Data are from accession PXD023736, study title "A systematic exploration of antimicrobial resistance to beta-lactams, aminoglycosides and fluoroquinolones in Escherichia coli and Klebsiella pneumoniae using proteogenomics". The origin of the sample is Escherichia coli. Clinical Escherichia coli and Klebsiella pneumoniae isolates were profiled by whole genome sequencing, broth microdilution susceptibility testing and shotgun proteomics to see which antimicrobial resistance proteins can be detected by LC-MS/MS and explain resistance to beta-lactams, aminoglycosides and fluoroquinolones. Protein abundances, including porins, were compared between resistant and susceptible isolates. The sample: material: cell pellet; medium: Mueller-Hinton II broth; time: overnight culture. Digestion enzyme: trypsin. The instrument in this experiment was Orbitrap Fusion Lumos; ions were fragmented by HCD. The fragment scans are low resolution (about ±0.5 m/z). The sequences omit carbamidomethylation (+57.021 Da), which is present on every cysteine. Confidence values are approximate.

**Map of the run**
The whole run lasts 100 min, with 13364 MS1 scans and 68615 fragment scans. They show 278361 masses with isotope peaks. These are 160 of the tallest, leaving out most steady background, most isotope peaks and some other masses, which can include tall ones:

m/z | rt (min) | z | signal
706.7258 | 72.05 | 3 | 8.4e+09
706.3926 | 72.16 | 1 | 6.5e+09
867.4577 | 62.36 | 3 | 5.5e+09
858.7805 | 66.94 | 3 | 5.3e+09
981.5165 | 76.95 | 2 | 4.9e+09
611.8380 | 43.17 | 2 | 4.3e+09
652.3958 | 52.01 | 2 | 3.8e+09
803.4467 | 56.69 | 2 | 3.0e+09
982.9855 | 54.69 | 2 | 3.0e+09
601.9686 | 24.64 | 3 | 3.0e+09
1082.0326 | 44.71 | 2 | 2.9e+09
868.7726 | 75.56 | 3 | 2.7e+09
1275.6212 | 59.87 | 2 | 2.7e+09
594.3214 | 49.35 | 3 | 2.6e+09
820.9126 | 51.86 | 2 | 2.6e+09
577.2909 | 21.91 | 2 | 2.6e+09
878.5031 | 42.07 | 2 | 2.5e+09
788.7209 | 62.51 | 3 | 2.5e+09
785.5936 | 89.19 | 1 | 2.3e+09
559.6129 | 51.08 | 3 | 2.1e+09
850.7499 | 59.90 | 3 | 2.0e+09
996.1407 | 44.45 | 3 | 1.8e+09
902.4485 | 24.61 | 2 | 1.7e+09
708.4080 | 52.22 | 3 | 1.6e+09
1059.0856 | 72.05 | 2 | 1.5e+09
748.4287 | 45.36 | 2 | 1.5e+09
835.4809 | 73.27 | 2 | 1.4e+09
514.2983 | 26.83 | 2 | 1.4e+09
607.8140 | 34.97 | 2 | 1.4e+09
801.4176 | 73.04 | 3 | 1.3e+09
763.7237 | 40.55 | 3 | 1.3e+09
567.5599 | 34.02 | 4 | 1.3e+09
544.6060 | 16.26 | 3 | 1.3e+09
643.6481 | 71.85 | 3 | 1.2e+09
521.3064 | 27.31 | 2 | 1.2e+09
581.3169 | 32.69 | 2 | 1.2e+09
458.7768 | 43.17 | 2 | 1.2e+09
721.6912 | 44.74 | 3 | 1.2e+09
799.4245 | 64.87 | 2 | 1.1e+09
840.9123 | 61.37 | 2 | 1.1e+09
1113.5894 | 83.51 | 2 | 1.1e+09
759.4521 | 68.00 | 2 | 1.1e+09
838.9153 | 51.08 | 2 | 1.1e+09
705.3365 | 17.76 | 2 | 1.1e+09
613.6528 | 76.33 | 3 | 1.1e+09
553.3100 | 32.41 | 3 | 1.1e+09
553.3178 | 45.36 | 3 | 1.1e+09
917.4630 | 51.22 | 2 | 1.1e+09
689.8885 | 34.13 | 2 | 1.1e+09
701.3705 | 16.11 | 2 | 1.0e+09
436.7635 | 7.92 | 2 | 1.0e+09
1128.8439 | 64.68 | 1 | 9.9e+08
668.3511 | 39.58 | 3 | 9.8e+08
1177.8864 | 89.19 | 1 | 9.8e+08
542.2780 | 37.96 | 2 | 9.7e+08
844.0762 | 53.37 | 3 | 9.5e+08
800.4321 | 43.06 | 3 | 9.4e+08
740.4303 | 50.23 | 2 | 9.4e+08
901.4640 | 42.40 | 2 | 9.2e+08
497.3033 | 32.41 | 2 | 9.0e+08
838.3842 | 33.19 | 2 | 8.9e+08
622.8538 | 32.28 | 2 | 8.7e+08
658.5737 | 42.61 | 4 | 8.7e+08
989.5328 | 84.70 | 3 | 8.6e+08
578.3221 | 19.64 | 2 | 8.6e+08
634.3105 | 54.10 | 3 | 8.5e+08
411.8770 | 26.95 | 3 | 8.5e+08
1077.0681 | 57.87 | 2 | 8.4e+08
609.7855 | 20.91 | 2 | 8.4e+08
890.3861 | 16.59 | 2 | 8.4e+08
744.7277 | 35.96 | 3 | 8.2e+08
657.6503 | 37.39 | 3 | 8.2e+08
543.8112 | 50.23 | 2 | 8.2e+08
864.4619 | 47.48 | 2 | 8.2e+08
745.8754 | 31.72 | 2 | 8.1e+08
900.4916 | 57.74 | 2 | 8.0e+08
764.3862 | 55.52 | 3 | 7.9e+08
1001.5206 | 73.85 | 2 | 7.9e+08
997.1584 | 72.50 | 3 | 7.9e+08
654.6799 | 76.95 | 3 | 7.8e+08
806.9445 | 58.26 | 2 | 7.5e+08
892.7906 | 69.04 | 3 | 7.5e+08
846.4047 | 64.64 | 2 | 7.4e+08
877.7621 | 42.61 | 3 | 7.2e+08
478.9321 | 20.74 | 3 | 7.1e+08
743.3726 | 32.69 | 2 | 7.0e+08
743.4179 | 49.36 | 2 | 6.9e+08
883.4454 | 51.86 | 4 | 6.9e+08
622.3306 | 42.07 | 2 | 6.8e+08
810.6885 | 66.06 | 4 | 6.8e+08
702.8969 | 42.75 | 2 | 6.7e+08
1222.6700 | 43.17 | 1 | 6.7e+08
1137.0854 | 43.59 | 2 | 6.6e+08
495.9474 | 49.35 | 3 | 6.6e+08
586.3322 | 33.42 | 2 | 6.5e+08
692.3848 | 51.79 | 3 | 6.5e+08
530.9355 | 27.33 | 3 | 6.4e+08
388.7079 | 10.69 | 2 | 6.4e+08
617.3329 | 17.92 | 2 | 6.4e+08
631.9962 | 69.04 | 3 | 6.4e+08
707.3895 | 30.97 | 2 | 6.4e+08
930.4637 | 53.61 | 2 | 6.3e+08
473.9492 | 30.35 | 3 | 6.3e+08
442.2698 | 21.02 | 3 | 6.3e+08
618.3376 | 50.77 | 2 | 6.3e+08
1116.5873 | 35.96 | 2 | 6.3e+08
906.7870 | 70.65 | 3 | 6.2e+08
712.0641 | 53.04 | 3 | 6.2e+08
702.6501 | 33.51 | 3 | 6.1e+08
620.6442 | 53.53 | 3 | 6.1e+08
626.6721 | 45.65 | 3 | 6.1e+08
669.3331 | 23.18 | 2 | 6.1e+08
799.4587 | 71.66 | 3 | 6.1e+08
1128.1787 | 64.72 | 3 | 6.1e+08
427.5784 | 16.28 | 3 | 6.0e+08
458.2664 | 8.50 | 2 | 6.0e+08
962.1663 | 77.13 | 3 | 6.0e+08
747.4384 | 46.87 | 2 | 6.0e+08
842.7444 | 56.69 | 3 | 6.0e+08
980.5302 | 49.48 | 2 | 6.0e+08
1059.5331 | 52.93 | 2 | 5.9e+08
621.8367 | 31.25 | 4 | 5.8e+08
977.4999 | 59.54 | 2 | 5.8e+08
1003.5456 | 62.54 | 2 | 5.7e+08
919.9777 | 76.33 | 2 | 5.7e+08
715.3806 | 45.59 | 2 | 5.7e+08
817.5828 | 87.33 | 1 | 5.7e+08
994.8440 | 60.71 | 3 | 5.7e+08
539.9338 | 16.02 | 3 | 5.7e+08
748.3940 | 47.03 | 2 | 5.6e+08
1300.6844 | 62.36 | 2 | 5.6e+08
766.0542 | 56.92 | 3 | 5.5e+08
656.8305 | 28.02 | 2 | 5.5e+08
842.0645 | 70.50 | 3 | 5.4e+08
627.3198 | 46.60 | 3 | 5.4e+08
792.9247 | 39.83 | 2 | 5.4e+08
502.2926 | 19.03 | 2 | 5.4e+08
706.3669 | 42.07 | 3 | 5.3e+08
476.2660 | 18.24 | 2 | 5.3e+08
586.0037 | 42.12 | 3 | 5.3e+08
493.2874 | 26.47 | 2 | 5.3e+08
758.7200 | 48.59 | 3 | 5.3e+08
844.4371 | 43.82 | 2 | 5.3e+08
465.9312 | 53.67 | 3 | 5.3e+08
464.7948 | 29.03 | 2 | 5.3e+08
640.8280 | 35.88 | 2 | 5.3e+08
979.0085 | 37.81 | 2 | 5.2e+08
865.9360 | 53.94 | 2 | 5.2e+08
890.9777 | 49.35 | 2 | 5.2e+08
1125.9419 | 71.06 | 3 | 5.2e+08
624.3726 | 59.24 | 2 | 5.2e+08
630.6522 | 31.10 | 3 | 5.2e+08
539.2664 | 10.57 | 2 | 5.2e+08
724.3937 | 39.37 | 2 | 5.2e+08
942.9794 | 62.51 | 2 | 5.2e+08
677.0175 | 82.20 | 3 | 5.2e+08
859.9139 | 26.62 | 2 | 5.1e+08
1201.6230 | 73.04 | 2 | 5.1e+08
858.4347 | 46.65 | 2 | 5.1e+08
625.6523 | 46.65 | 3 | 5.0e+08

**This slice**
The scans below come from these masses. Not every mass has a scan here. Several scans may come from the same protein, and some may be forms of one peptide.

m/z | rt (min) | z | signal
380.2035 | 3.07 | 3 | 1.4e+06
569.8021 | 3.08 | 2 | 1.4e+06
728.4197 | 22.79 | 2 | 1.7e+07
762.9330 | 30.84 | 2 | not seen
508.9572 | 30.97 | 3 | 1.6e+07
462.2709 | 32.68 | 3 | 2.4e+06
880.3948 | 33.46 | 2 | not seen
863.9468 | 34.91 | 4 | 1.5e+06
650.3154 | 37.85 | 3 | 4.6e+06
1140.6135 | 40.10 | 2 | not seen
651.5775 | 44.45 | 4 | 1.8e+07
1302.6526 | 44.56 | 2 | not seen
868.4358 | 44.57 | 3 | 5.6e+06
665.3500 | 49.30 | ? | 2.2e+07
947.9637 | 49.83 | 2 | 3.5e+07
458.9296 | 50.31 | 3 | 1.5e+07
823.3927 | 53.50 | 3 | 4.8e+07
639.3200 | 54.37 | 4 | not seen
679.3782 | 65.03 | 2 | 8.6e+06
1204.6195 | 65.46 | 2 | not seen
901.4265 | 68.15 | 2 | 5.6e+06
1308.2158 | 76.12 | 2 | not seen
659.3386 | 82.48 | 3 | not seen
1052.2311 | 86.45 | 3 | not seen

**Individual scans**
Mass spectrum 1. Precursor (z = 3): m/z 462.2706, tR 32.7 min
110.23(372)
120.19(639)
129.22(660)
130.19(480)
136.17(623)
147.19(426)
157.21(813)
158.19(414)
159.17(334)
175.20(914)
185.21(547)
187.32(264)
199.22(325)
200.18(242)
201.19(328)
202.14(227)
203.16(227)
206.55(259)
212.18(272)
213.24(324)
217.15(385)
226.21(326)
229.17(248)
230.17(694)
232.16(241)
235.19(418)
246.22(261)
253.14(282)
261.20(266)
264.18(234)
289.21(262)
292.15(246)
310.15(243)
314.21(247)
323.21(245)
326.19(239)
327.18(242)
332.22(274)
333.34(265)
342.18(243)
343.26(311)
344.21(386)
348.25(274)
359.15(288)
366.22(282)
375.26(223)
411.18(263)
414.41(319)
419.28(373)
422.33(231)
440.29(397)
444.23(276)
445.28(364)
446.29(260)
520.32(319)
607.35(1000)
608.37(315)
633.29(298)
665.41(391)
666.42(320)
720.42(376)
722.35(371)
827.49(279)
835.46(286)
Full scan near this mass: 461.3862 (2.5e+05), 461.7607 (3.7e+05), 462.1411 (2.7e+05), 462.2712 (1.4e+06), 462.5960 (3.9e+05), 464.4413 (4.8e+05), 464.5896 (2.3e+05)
Labelled peaks:
| m/z | ion |
|---|---|
| 175.20 | y1 |
| 326.19 | b3-17 |
| 343.26 | b3 |
| 419.28 | y3 |
| 422.33 | b4-18 |
| 440.29 | b4 |
| 520.32 | y4 |
| 607.35 | y5 |
| 608.37 | y5+i |
| 665.41 | b6 |
| 720.42 | y6 |
Best match: KLTPPQISTLMR
Estimated probability: 98%
From: UPF0246 protein YaaA (yaaA, Q8XA76)

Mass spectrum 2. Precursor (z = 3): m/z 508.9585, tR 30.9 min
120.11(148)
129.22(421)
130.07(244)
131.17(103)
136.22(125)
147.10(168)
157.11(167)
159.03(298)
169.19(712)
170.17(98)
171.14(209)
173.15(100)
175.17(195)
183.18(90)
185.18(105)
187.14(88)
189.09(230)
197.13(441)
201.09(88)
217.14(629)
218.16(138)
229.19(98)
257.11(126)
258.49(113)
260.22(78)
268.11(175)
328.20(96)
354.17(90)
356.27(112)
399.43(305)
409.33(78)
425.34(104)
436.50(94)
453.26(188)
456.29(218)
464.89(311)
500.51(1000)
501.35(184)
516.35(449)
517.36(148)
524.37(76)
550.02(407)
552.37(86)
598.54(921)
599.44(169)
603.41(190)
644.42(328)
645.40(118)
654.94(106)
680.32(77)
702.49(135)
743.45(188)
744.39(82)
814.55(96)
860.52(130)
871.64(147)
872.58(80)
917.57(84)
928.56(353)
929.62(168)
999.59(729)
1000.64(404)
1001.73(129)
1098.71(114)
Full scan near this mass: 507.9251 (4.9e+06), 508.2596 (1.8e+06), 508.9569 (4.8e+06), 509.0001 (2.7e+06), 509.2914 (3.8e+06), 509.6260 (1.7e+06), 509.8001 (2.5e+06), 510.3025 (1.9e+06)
Labelled peaks:
| m/z | ion |
|---|---|
| 157.11 | y1-18 |
| 175.17 | y1 |
| 189.09 | a2 |
| 217.14 | b2 |
| 356.27 | b8^2 |
| 399.43 | y12^3 |
| 409.33 | b4-18 |
| 436.50 | y8^2 |
| 464.89 | y9^2 |
| 500.51 | y10^2 |
| 516.35 | y4 |
| 517.36 | y4+i |
| 550.02 | y11^2 |
| 598.54 | y12^2 |
| 644.42 | y5 |
| 645.40 | y5+i |
| 654.94 | y13^2 |
| 743.45 | y6 |
| 744.39 | y6+i |
| 814.55 | y7 |
| 871.64 | y8 |
| 872.58 | y8+i |
| 928.56 | y9 |
| 929.62 | y9+i |
| 999.59 | y10 |
| 1000.64 | y10+i |
| 1098.71 | y11 |
Best match: TDIPVAGGAVKPLMR
Estimated probability: 99%
From: Pyrimidine-specific ribonucleoside hydrolase RihA (rihA, Q8XBL8)

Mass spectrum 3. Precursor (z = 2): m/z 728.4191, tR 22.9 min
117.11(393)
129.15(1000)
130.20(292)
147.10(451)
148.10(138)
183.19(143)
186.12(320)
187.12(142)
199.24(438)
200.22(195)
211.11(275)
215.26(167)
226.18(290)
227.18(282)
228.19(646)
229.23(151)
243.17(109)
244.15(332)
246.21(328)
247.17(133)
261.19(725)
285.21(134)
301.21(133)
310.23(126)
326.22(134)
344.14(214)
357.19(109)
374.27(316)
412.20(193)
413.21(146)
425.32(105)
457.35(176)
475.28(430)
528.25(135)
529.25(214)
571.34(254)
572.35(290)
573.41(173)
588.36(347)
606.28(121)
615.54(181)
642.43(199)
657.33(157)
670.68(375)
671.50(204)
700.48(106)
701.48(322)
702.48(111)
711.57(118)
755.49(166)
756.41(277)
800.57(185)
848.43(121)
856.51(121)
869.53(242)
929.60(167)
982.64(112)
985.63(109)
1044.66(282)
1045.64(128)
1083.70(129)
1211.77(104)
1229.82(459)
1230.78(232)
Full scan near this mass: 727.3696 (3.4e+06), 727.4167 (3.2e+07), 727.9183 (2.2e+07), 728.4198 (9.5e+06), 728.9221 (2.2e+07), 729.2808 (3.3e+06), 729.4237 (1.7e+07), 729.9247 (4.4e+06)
Labelled peaks:
| m/z | ion |
|---|---|
| 129.15 | y1-18 |
| 147.10 | y1 |
| 243.17 | y2-18 |
| 244.15 | y2-17 |
| 261.19 | y2 |
| 357.19 | y3-18 |
| 571.34 | b5-17 |
| 588.36 | b5 |
| 701.48 | b6 |
| 702.48 | b6+i |
| 755.49 | y7 |
| 869.53 | b8 |
| 982.64 | b9 |
Best match: MRRGSIPALVNNK
Estimated probability: 80%

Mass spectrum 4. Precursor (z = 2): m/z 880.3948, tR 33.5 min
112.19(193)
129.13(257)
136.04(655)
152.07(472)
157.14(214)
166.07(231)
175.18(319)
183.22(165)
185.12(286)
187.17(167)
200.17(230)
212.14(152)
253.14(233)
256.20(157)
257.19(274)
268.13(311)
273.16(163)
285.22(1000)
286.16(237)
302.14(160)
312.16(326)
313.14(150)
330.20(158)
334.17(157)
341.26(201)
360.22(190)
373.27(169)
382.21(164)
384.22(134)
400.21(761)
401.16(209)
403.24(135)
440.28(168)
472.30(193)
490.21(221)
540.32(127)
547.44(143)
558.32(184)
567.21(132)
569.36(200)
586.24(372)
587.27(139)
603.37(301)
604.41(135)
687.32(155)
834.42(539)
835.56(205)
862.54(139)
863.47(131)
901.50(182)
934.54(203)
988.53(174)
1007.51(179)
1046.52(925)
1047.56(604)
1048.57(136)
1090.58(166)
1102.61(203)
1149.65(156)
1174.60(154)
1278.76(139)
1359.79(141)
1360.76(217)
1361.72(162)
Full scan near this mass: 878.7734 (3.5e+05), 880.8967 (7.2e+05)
Labelled peaks:
| m/z | ion |
|---|---|
| 157.14 | y1-18 |
| 175.18 | y1 |
| 257.19 | a2 |
| 285.22 | b2 |
| 360.22 | y3 |
| 382.21 | b3-18 |
| 400.21 | b3 |
| 401.16 | b3+i |
| 472.30 | y4-17 |
| 558.32 | a4 |
| 586.24 | b4 or y5 |
| 687.32 | y6 |
| 834.42 | y7 |
| 835.56 | y7+i |
| 1046.52 | y9 |
| 1047.56 | y9+i |
| 1174.60 | y10 |
| 1360.76 | y11 |
| 1361.72 | y11+i |
Best match: FHDWQPDFTPENAR
Estimated probability: 99%
From: UPF0246 protein YaaA (yaaA, Q8XA76)

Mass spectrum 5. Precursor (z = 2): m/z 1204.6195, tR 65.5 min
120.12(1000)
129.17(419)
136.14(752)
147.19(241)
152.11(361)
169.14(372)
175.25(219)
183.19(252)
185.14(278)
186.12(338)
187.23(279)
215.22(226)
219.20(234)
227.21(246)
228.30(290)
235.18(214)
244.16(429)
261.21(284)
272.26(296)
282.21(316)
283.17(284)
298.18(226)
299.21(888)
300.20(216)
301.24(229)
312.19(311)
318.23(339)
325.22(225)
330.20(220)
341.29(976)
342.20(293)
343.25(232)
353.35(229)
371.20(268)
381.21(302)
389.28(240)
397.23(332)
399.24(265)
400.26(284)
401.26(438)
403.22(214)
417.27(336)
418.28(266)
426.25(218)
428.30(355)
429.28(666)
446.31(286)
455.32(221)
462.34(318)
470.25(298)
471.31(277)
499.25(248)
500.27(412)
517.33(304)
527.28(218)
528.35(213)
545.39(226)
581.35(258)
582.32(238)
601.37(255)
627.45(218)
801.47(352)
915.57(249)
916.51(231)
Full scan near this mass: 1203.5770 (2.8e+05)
Labelled peaks:
| m/z | ion |
|---|---|
| 120.12 | Imm-F |
| 129.17 | y1-18 |
| 136.14 | Imm-Y |
| 147.19 | y1 |
| 169.14 | b2-17 |
| 186.12 | b2 |
| 227.21 | y2-17 |
| 244.16 | y2 |
| 282.21 | b3-17 |
| 299.21 | b3 |
| 341.29 | y3 |
| 428.30 | b4-18 |
| 429.28 | b4-17 |
| 446.31 | b4 |
| 455.32 | y4 |
| 517.33 | a5 |
| 527.28 | b5-18 |
| 545.39 | b5 |
| 801.47 | y8 |
| 916.51 | y9 |
Best match: QGLFVYPSLTVTWDGSTTNPPK
Estimated probability: 90%
From: AMP nucleosidase (amn, P0AE13)

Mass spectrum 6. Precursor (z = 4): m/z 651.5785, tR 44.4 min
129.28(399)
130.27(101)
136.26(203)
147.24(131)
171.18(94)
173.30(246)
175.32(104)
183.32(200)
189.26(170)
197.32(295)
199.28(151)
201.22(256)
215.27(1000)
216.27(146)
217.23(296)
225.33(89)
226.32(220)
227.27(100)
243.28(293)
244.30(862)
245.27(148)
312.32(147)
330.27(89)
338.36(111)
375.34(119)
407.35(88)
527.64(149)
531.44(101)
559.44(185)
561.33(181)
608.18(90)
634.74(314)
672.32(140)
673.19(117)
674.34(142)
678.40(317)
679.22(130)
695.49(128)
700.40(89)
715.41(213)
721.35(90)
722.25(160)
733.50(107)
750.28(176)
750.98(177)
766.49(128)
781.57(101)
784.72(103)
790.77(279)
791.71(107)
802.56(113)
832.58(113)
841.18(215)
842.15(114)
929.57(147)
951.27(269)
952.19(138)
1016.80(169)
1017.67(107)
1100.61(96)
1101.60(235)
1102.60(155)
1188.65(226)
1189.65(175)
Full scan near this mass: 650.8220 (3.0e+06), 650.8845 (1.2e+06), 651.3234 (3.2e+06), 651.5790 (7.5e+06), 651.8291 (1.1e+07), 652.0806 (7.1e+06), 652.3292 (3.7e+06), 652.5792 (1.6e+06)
Labelled peaks:
| m/z | ion |
|---|---|
| 129.28 | y1-18 |
| 136.26 | Imm-Y |
| 147.24 | y1 |
| 215.27 | a2 |
| 225.33 | b2-18 |
| 243.28 | b2 |
| 244.30 | y2 |
| 375.34 | y3 |
| 527.64 | y15^3 |
| 559.44 | y5 |
| 561.33 | y16^3 |
| 608.18 | y12^2 |
| 634.74 | y18^3 |
| 672.32 | y13^2 or y19-18^3 |
| 674.34 | y6 |
| 678.40 | y19^3 |
| 695.49 | b12^2 |
| 722.25 | y14^2 |
| 790.77 | y15^2 |
| 802.56 | y7 |
| 841.18 | y16^2 |
| 951.27 | y18^2 |
| 1016.80 | y19^2 |
| 1100.61 | y11 |
Best match: EILSEMGYTHVENAGGLKDIAMPK
Estimated probability: 99%
From: Thiosulfate sulfurtransferase PspE (pspE, P23857)

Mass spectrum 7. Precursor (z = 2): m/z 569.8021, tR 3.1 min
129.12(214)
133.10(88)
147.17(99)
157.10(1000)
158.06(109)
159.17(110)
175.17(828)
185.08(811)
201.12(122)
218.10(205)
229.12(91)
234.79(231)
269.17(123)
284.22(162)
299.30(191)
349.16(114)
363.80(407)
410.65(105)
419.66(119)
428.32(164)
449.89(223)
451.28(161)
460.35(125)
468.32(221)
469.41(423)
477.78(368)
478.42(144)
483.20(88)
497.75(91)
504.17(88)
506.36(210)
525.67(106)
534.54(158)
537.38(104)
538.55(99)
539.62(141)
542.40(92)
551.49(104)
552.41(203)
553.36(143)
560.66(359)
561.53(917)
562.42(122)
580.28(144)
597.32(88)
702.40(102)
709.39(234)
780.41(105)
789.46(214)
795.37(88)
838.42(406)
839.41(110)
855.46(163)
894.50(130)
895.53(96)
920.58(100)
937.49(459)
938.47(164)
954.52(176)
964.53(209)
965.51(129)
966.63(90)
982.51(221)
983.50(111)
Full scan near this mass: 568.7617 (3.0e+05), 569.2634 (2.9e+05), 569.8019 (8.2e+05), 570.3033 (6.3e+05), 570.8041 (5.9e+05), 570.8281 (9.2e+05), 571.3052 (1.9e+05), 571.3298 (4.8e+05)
Labelled peaks:
| m/z | ion |
|---|---|
| 157.10 | a2 or y1-18 |
| 175.17 | y1 |
| 185.08 | b2 |
| 284.22 | b3 |
| 299.30 | y4^2 |
| 363.80 | y5^2 |
| 428.32 | y6^2 |
| 451.28 | y3-17 |
| 468.32 | y3 |
| 477.78 | y7^2 |
| 534.54 | y8^2 |
| 542.40 | b5 |
| 560.66 | precursor-18^2 |
| 597.32 | y4 |
| 709.39 | y5-17 |
| 838.42 | y6-17 |
| 839.41 | y6-17+i |
| 855.46 | y6 |
| 937.49 | y7-17 |
| 938.47 | y7-17+i |
| 954.52 | y7 |
| 964.53 | b8 |
| 965.51 | b8+i |
Best match: AIVEEEHRR
Estimated probability: 99%
From: Mannonate dehydratase (uxuA, Q8XEG9)

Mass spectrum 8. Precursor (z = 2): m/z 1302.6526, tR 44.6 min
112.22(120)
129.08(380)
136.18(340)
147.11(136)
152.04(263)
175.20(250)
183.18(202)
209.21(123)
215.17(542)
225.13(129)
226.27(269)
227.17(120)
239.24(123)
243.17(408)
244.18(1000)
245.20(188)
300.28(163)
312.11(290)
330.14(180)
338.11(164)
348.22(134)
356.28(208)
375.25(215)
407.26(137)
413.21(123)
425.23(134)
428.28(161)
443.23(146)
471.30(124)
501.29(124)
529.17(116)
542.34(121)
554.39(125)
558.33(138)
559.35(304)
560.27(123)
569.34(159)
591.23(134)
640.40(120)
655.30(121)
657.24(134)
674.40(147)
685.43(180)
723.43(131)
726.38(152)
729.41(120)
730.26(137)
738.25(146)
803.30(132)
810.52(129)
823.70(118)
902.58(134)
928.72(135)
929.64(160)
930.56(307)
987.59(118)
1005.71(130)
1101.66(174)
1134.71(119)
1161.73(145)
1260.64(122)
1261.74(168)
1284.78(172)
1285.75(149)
Labelled peaks:
| m/z | ion |
|---|---|
| 129.08 | y1-18 |
| 136.18 | Imm-Y |
| 147.11 | y1 |
| 215.17 | a2 |
| 225.13 | b2-18 |
| 226.27 | y2-18 |
| 243.17 | b2 |
| 244.18 | y2 |
| 356.28 | b3 |
| 375.25 | y3 |
| 425.23 | b4-18 |
| 428.28 | y4-18 |
| 443.23 | b4 |
| 542.34 | y5-17 |
| 554.39 | b5-18 |
| 559.35 | y5 |
| 560.27 | y5+i |
| 674.40 | y6 |
| 685.43 | b6-18 |
| 1260.64 | b11 |
Best match: EILSEMGYTHVENAGGLKDIAMPK as its M+1 isotope
Estimated probability: 90%
From: Thiosulfate sulfurtransferase PspE (pspE, P23857)

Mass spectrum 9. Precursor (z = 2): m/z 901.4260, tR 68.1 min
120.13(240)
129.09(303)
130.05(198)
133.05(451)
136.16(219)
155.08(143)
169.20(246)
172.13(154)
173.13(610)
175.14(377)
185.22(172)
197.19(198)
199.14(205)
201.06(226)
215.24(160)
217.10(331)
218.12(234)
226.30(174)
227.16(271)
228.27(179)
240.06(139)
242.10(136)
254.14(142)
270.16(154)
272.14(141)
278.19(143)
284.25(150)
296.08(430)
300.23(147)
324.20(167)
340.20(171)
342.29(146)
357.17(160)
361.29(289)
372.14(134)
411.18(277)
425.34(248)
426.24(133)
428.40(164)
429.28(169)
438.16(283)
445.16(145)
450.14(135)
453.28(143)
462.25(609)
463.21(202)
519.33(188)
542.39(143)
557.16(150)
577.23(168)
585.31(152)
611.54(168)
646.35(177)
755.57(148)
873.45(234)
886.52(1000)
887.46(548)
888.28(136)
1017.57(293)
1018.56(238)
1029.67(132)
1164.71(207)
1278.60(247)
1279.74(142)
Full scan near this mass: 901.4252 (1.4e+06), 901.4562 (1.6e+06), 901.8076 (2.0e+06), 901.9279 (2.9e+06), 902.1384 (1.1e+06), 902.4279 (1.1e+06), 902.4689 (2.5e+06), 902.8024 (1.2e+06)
Labelled peaks:
| m/z | ion |
|---|---|
| 120.13 | Imm-F |
| 136.16 | Imm-Y |
| 173.13 | a2 |
| 175.14 | y1 |
| 201.06 | b2 |
| 361.29 | b3 |
| 462.25 | y3 |
| 463.21 | y3+i |
| 577.23 | y4 |
| 886.52 | y7 |
| 887.46 | y7+i |
| 1017.57 | y8 |
| 1018.56 | y8+i |
| 1164.71 | y9 |
| 1278.60 | y10 |
| 1279.74 | y10+i |
Best match: TVCYNFMPVLDWTR
Estimated probability: 99%
From: Mannonate dehydratase (uxuA, Q8XEG9)

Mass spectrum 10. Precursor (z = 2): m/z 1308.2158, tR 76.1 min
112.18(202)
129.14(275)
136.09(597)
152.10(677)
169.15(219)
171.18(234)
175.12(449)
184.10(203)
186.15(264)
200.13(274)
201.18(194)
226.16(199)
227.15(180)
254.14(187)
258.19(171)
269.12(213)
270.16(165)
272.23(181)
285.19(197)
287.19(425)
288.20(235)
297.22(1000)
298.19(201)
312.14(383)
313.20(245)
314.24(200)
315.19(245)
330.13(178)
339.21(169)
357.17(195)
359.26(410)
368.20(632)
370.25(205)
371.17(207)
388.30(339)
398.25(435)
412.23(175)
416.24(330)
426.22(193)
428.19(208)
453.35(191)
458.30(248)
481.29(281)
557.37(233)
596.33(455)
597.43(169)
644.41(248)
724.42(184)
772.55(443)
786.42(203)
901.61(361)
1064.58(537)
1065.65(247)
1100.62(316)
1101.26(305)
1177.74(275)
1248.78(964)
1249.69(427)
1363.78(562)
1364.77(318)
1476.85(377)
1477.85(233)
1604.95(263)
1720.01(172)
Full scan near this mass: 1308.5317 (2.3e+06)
Labelled peaks:
| m/z | ion |
|---|---|
| 136.09 | Imm-Y |
| 175.12 | y1 |
| 184.10 | b3-18 |
| 287.19 | a4 |
| 297.22 | b4-18 |
| 315.19 | b4 |
| 359.26 | y3 |
| 388.30 | a5 |
| 398.25 | b5-18 |
| 416.24 | b5 |
| 458.30 | y4 |
| 557.37 | y5 |
| 644.41 | y6 |
| 772.55 | y7 |
| 901.61 | y8 |
| 1064.58 | y9 |
| 1065.65 | y9+i |
| 1100.62 | y20^2 |
| 1177.74 | y10 |
| 1248.78 | y11 |
| 1249.69 | y11+i |
| 1363.78 | y12 |
| 1364.77 | y12+i |
| 1476.85 | y13 |
| 1477.85 | y13+i |
| 1604.95 | y14 |
| 1720.01 | y15 |
Best match: GSGLTPAQALDKLDALYEQSVVALR
Estimated probability: 90%
From: AMP nucleosidase (amn, P0AE13)

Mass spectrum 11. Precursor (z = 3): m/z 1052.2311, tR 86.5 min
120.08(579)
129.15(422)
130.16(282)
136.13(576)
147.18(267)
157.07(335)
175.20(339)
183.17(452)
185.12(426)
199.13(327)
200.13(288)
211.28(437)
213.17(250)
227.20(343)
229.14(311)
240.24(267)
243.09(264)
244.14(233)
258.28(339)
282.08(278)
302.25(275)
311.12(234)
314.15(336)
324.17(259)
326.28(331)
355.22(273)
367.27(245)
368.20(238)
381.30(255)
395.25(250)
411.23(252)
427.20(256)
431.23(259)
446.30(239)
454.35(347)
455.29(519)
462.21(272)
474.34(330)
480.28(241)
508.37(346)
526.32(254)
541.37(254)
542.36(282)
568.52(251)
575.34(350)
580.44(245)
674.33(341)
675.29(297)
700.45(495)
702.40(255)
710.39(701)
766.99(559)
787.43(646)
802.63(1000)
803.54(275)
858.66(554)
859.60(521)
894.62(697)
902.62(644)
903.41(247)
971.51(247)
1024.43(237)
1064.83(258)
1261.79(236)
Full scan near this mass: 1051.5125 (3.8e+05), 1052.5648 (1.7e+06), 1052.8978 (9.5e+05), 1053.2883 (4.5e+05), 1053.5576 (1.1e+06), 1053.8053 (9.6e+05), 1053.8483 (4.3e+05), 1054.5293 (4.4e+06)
Labelled peaks:
| m/z | ion |
|---|---|
| 129.15 | y1-18 |
| 147.18 | y1 |
| 157.07 | a2 |
| 185.12 | b2 |
| 282.08 | b3 |
| 302.25 | y5^2 |
| 367.27 | a4 |
| 395.25 | b4 |
| 474.34 | y4 |
| 508.37 | b5 |
| 700.45 | y6 |
| 766.99 | b14^2 |
| 787.43 | y7 |
| 802.63 | b15^2 |
| 858.66 | y8 or b16^2 |
| 894.62 | b17^2 |
| 971.51 | y9 |
| 1024.43 | y20^2 |
Best match: ALPILLDCDPGHDDAIAIVLALASPELDVK
Estimated probability: 99%
From: Pyrimidine-specific ribonucleoside hydrolase RihA (rihA, Q8XBL8)

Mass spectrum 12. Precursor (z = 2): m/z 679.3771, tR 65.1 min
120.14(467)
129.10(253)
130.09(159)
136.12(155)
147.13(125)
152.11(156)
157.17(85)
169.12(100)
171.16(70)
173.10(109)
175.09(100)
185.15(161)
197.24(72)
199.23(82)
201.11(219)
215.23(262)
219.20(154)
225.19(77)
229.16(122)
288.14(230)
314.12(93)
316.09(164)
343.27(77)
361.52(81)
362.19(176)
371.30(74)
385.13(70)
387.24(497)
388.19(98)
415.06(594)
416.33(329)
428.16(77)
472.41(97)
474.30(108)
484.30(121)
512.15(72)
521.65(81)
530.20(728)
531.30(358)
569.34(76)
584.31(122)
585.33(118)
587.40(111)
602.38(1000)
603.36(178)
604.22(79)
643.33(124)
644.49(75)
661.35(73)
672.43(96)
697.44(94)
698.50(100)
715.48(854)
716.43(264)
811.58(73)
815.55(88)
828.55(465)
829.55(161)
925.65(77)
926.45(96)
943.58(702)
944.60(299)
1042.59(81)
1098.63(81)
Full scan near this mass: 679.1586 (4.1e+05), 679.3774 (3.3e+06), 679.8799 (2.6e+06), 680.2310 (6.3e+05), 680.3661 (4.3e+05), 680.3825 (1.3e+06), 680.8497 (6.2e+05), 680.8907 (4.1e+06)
Labelled peaks:
| m/z | ion |
|---|---|
| 120.14 | Imm-F |
| 129.10 | y1-18 |
| 147.13 | y1 |
| 152.11 | b2-17 |
| 169.12 | b2 |
| 288.14 | a3 |
| 316.09 | b3 |
| 387.24 | a4 |
| 415.06 | b4 or y7^2 |
| 416.33 | y3 |
| 472.41 | y8^2 |
| 512.15 | b5-18 |
| 530.20 | b5 |
| 602.38 | y5 |
| 603.36 | y5+i |
| 643.33 | b6 |
| 697.44 | y6-18 |
| 715.48 | y6 |
| 716.43 | y6+i |
| 811.58 | y7-17 |
| 828.55 | y7 |
| 829.55 | y7+i |
| 925.65 | y8-18 |
| 943.58 | y8 |
| 944.60 | y8+i |
| 1042.59 | y9 |
| 1098.63 | b10 |
Best match: (pyro)-QGFVDLLADRLK
Estimated probability: 99%
From: Pyrimidine-specific ribonucleoside hydrolase RihA (rihA, Q8XBL8)

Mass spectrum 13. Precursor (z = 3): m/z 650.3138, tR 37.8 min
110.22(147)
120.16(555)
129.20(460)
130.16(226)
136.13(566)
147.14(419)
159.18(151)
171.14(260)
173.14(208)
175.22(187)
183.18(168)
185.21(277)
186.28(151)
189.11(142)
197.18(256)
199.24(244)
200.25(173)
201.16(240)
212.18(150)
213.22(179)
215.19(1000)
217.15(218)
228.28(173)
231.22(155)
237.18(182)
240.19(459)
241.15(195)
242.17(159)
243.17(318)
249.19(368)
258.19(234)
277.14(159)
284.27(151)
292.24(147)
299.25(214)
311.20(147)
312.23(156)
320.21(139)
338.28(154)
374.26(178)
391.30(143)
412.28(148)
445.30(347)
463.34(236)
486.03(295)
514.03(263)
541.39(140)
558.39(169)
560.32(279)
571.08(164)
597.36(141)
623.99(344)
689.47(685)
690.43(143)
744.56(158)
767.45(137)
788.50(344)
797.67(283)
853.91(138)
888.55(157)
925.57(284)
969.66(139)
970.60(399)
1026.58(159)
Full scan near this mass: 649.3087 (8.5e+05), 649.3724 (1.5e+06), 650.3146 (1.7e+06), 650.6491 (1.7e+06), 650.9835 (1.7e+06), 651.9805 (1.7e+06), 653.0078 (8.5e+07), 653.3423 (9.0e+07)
Against scan 6, this peptide measures about 654.37 Da lighter. Shared peaks include that scan's b2 and y1. Moved by the same mass, divided by the ion's charge: that scan's y15^2 to 463.34 (y9^2 here), y16^2 to 514.03 (y10^2 here), y18^2 to 623.99 (y12^2 here).
Labelled peaks:
| m/z | ion |
|---|---|
| 110.22 | Imm-H |
| 129.20 | y1-18 |
| 136.13 | Imm-Y |
| 147.14 | y1 |
| 159.18 | y3^2 |
| 215.19 | a2 |
| 243.17 | b2 |
| 299.25 | y3-18 |
| 338.28 | b3-18 |
| 374.26 | y4 |
| 445.30 | y5 |
| 463.34 | y9^2 |
| 514.03 | y10^2 |
| 560.32 | y6 |
| 623.99 | y12^2 |
| 689.47 | y7 or y13^2 |
| 788.50 | y8 or b14^2 |
| 797.67 | y15^2 |
| 853.91 | y16^2 |
| 925.57 | y9 |
| 1026.58 | y10 |
Best match: EILSEMGYTHVEN(deam)AGGLK
Estimated probability: 98%
From: Thiosulfate sulfurtransferase PspE (pspE, P23857)

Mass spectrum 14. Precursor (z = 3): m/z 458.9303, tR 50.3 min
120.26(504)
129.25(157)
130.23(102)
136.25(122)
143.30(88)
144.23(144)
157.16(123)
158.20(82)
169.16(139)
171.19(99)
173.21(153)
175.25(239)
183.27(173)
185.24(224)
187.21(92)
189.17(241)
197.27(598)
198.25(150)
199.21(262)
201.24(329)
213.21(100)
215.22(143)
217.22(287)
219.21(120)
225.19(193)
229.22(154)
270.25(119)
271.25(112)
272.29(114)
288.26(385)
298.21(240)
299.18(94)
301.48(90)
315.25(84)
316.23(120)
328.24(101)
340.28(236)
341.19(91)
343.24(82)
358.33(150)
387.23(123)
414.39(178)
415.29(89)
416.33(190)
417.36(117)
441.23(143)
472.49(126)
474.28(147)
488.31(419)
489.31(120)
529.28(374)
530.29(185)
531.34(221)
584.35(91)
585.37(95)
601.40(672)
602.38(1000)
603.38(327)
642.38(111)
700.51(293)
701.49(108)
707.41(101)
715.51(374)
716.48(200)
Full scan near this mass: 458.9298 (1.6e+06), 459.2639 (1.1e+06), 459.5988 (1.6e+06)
Relative to scan 12, the neutral mass is about 17.03 Da heavier. Shared peaks include scan 12's y3, y5, y6 and y8^2.
Labelled peaks:
| m/z | ion |
|---|---|
| 120.26 | Imm-F |
| 358.33 | y6^2 |
| 387.23 | b7^2 |
| 416.33 | y3 |
| 472.49 | y8^2 |
| 529.28 | b5-18 |
| 531.34 | y4 |
| 602.38 | y5 |
| 603.38 | y5+i |
| 715.51 | y6 |
| 716.48 | y6+i |
Best match: QGFVDLLADRLK
Estimated probability: 99%
From: Pyrimidine-specific ribonucleoside hydrolase RihA (rihA, Q8XBL8)

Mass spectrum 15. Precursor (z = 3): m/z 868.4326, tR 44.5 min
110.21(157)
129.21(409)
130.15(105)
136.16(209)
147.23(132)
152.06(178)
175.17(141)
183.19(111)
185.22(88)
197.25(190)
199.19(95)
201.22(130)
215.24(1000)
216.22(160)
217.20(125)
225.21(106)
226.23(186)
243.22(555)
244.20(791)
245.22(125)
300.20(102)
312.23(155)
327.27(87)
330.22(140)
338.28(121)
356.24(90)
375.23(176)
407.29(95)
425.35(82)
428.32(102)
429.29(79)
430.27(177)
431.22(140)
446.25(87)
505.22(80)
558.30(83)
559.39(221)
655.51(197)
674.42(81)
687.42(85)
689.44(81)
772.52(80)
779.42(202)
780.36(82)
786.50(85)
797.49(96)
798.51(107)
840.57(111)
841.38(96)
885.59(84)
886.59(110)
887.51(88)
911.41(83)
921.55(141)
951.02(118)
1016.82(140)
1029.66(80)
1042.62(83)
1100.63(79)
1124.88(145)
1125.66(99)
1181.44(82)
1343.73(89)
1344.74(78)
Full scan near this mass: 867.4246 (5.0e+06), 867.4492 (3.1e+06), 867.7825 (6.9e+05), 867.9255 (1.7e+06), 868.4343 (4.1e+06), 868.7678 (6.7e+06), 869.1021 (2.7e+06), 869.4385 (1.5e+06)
Same neutral mass as scan 6, at another charge and at about the same time. Shared peaks include that scan's y1, y2, y3, y5, y6, y11, y18^2 and y19^2.
Labelled peaks:
| m/z | ion |
|---|---|
| 110.21 | Imm-H |
| 129.21 | y1-18 |
| 136.16 | Imm-Y |
| 147.23 | y1 |
| 215.24 | a2 |
| 225.21 | b2-18 |
| 226.23 | y2-18 |
| 243.22 | b2 |
| 244.20 | y2 |
| 338.28 | b3-18 |
| 356.24 | b3 |
| 375.23 | y3 |
| 425.35 | b4-18 |
| 428.32 | y4-18 |
| 446.25 | y4 |
| 559.39 | y5 |
| 674.42 | y6 |
| 951.02 | y18^2 |
| 1016.82 | y19^2 |
| 1029.66 | y10 |
| 1100.63 | y11 |
| 1124.88 | y21^2 |
| 1181.44 | y22^2 |
| 1343.73 | y13 |
| 1344.74 | y13+i |
Best match: EILSEMGYTHVENAGGLKDIAMPK
Estimated probability: 99%
From: Thiosulfate sulfurtransferase PspE (pspE, P23857)

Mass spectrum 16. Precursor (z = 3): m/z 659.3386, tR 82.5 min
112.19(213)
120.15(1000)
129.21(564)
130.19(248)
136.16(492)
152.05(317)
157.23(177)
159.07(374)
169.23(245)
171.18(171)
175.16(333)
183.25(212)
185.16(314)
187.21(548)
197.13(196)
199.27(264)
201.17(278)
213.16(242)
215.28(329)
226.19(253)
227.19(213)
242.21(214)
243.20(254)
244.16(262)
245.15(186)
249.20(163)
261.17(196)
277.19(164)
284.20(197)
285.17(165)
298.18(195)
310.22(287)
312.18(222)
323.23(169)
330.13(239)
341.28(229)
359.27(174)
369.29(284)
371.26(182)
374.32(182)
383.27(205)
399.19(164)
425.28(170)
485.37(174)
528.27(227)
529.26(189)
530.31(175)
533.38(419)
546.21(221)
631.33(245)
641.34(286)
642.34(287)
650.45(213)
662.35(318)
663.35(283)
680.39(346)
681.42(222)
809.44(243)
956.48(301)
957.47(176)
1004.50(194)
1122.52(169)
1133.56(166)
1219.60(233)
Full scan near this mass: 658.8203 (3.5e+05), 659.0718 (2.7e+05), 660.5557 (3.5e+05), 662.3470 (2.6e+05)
Labelled peaks: none made
Best match: no confident match

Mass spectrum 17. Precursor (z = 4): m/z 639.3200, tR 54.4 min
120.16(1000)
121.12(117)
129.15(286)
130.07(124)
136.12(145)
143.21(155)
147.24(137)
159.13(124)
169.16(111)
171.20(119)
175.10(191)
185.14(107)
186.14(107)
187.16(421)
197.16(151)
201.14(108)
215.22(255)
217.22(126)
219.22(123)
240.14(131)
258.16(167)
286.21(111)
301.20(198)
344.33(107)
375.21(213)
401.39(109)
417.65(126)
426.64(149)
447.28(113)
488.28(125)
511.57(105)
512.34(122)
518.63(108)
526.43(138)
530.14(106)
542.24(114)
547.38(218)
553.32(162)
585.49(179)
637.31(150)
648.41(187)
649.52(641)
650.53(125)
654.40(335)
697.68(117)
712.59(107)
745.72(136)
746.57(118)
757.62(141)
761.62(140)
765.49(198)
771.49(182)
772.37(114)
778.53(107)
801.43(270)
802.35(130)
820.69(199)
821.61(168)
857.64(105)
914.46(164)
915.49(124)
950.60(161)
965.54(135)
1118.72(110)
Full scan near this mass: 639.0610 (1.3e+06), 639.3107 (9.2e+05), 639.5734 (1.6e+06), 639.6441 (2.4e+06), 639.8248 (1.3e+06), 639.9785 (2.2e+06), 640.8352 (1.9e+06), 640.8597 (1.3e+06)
Labelled peaks:
| m/z | ion |
|---|---|
| 120.16 | Imm-F |
| 136.12 | Imm-Y |
| 175.10 | y1 |
| 258.16 | y2-18 |
| 301.20 | b2 |
| 401.39 | y6^2 |
| 542.24 | b5-18 |
| 553.32 | y4 |
| 585.49 | b10^2 or b15^3 |
| 637.31 | y5-17 |
| 649.52 | b11^2 |
| 654.40 | y5 |
| 771.49 | b13^2 |
| 801.43 | y6 |
| 802.35 | y6+i |
| 914.46 | y7 |
Best match: HYTGTPVEHFQPFVLFTNYTR
Estimated probability: 99%
From: AMP nucleosidase (amn, P0AE13)

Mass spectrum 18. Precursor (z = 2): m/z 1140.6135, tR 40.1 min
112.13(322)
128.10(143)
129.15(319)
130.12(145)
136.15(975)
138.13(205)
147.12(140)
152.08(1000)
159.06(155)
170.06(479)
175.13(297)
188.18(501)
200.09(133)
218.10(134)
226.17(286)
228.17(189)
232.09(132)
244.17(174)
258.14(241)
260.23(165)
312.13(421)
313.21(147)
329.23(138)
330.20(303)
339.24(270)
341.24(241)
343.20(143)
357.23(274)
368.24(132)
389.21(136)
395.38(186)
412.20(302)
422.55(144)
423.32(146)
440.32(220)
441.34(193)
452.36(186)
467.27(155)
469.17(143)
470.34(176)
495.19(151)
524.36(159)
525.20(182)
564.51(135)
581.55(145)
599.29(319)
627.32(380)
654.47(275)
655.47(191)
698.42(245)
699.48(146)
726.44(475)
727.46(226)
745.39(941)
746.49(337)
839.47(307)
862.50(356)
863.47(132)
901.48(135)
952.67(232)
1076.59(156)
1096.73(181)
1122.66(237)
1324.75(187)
Labelled peaks:
| m/z | ion |
|---|---|
| 129.15 | y1-18 |
| 147.12 | y1 |
| 232.09 | a2 |
| 258.14 | y2-18 |
| 260.23 | b2 |
| 343.20 | b3-18 |
| 389.21 | y3 |
| 627.32 | b5 |
| 698.42 | a6 |
| 726.44 | b6 |
| 727.46 | b6+i |
| 745.39 | y7 |
| 746.49 | y7+i |
| 839.47 | b7 |
| 901.48 | y9 |
| 952.67 | b8 |
Best match: MQTEHVILLNAQGVPTGTLEK as its M+1 isotope
Estimated probability: 90%
From: Isopentenyl-diphosphate Delta-isomerase (idi, Q46822)

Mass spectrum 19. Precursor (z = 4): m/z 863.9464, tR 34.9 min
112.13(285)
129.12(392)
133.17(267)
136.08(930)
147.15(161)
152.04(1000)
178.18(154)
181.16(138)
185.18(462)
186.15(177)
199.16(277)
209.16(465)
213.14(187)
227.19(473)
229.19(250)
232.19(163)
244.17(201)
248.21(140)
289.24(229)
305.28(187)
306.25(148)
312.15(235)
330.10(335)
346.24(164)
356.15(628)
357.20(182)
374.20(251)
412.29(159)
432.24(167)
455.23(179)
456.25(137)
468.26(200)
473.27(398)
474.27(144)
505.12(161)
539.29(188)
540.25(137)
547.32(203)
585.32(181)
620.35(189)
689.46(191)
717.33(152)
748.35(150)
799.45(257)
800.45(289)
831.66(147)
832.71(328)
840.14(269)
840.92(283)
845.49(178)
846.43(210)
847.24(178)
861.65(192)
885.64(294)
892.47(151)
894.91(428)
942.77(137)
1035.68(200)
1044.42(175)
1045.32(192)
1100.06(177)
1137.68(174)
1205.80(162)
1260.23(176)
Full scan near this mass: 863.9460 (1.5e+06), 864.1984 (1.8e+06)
Labelled peaks:
| m/z | ion |
|---|---|
| 136.08 | Imm-Y |
| 181.16 | a2 |
| 209.16 | b2 |
| 229.19 | b4^2 or y2-18 |
| 356.15 | b3 |
| 357.20 | b3+i |
| 455.23 | y4-18 or b8^2 |
| 473.27 | y4 |
| 474.27 | y4+i |
| 505.12 | b9^2 |
| 585.32 | b5 |
| 892.47 | b8-17 |
| 894.91 | b25^3 or y17-18^2 |
Best match: AHFTKPNIVIKPNANSRPTGDTTGYLANPEEV as its M+1 isotope
Estimated probability: 50%
Other candidates: AHFTKPNIVIKPN(deam)ANSRPTGDTTGYLANPEEV [10%]; AHFTKPNIVIKPNAN(deam)SRPTGDTTGYLANPEEV [10%]; AHFTKPN(deam)IVIKPNANSRPTGDTTGYLANPEEV [5%]
From: Probable anaerobic dimethyl sulfoxide reductase chain YnfG (ynfG, P0AAJ1), if the peptide is right

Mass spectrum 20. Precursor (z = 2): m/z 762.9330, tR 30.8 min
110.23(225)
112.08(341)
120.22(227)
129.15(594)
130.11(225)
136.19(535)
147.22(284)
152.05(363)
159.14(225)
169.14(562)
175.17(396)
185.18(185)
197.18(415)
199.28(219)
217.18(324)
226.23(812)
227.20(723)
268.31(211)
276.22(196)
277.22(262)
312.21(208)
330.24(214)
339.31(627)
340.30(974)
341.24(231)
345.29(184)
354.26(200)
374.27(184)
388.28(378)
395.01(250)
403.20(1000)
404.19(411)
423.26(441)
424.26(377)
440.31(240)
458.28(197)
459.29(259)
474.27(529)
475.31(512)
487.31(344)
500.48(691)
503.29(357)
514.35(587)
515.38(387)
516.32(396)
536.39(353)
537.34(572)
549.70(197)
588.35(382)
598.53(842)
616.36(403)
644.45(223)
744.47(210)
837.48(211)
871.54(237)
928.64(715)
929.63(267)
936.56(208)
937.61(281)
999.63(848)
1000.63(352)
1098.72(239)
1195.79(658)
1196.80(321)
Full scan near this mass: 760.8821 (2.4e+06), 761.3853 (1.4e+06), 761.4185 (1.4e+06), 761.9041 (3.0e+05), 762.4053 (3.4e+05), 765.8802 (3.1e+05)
Same neutral mass as scan 2, in a different charge state and at about the same time. Shared peaks include scan 2's y4, y5, y8, y9, y10, y10^2, y11 and y12^2.
Labelled peaks:
| m/z | ion |
|---|---|
| 175.17 | y1 |
| 217.18 | b2 |
| 312.21 | b3-18 |
| 330.24 | b3 |
| 500.48 | y10^2 |
| 516.32 | y4 |
| 598.53 | y12^2 |
| 644.45 | y5 |
| 871.54 | y8 |
| 928.64 | y9 |
| 929.63 | y9+i |
| 999.63 | y10 |
| 1000.63 | y10+i |
| 1098.72 | y11 |
| 1195.79 | y12 |
| 1196.80 | y12+i |
Best match: TDIPVAGGAVKPLMR
Estimated probability: 99%
From: Pyrimidine-specific ribonucleoside hydrolase RihA (rihA, Q8XBL8)

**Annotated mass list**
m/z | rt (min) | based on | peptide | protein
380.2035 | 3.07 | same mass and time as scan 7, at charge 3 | AIVEEEHRR | uxuA
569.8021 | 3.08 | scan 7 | AIVEEEHRR | uxuA
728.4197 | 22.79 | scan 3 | MRRGSIPALVNNK (uncertain) | -
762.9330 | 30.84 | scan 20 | TDIPVAGGAVKPLMR | rihA
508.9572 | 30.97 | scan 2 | TDIPVAGGAVKPLMR | rihA
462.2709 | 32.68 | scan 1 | KLTPPQISTLMR | yaaA
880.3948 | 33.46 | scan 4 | FHDWQPDFTPENAR | yaaA
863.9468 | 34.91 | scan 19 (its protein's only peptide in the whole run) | AHFTKPNIVIKPNANSRPTGDTTGYLANPEEV as its M+1 isotope (uncertain) | ynfG, if the peptide is right (rests on one peptide)
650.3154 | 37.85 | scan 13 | EILSEMGYTHVEN(deam)AGGLK | pspE
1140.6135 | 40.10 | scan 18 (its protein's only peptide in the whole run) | MQTEHVILLNAQGVPTGTLEK as its M+1 isotope | idi (rests on one peptide)
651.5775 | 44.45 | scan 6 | EILSEMGYTHVENAGGLKDIAMPK | pspE
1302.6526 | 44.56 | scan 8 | EILSEMGYTHVENAGGLKDIAMPK as its M+1 isotope | pspE
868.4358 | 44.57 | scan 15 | EILSEMGYTHVENAGGLKDIAMPK | pspE
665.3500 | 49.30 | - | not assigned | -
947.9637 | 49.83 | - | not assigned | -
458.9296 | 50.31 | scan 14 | QGFVDLLADRLK | rihA
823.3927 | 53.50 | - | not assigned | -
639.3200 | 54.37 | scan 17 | HYTGTPVEHFQPFVLFTNYTR | amn
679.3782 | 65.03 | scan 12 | (pyro)-QGFVDLLADRLK | rihA
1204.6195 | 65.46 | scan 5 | QGLFVYPSLTVTWDGSTTNPPK | amn
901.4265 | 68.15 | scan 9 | TVCYNFMPVLDWTR | uxuA
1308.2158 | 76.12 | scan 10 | GSGLTPAQALDKLDALYEQSVVALR | amn
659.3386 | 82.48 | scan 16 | not assigned | -
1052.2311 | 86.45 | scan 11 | ALPILLDCDPGHDDAIAIVLALASPELDVK | rihA

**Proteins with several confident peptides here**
- Scans 1 and 4: 2 peptides of UPF0246 protein YaaA (yaaA, Q8XA76). These scans cover residues 40-51 and 64-77 of its 258 residues.
- Scans 2, 11, 12, 14 and 20: 3 peptides of Pyrimidine-specific ribonucleoside hydrolase RihA (rihA, Q8XBL8). These scans cover residues 2-31, 59-73 and 297-308 of its 311 residues.
- Scans 5, 10 and 17: 3 peptides of AMP nucleosidase (amn, P0AE13). These scans cover residues 5-29, 49-70 and 188-208 of its 484 residues.
- Scans 6, 8, 13 and 15: 2 peptides of Thiosulfate sulfurtransferase PspE (pspE, P23857). These scans cover residues 78-101 of its 104 residues.
- Scans 7 and 9: 2 peptides of Mannonate dehydratase (uxuA, Q8XEG9). These scans cover residues 99-112 and 329-337 of its 394 residues.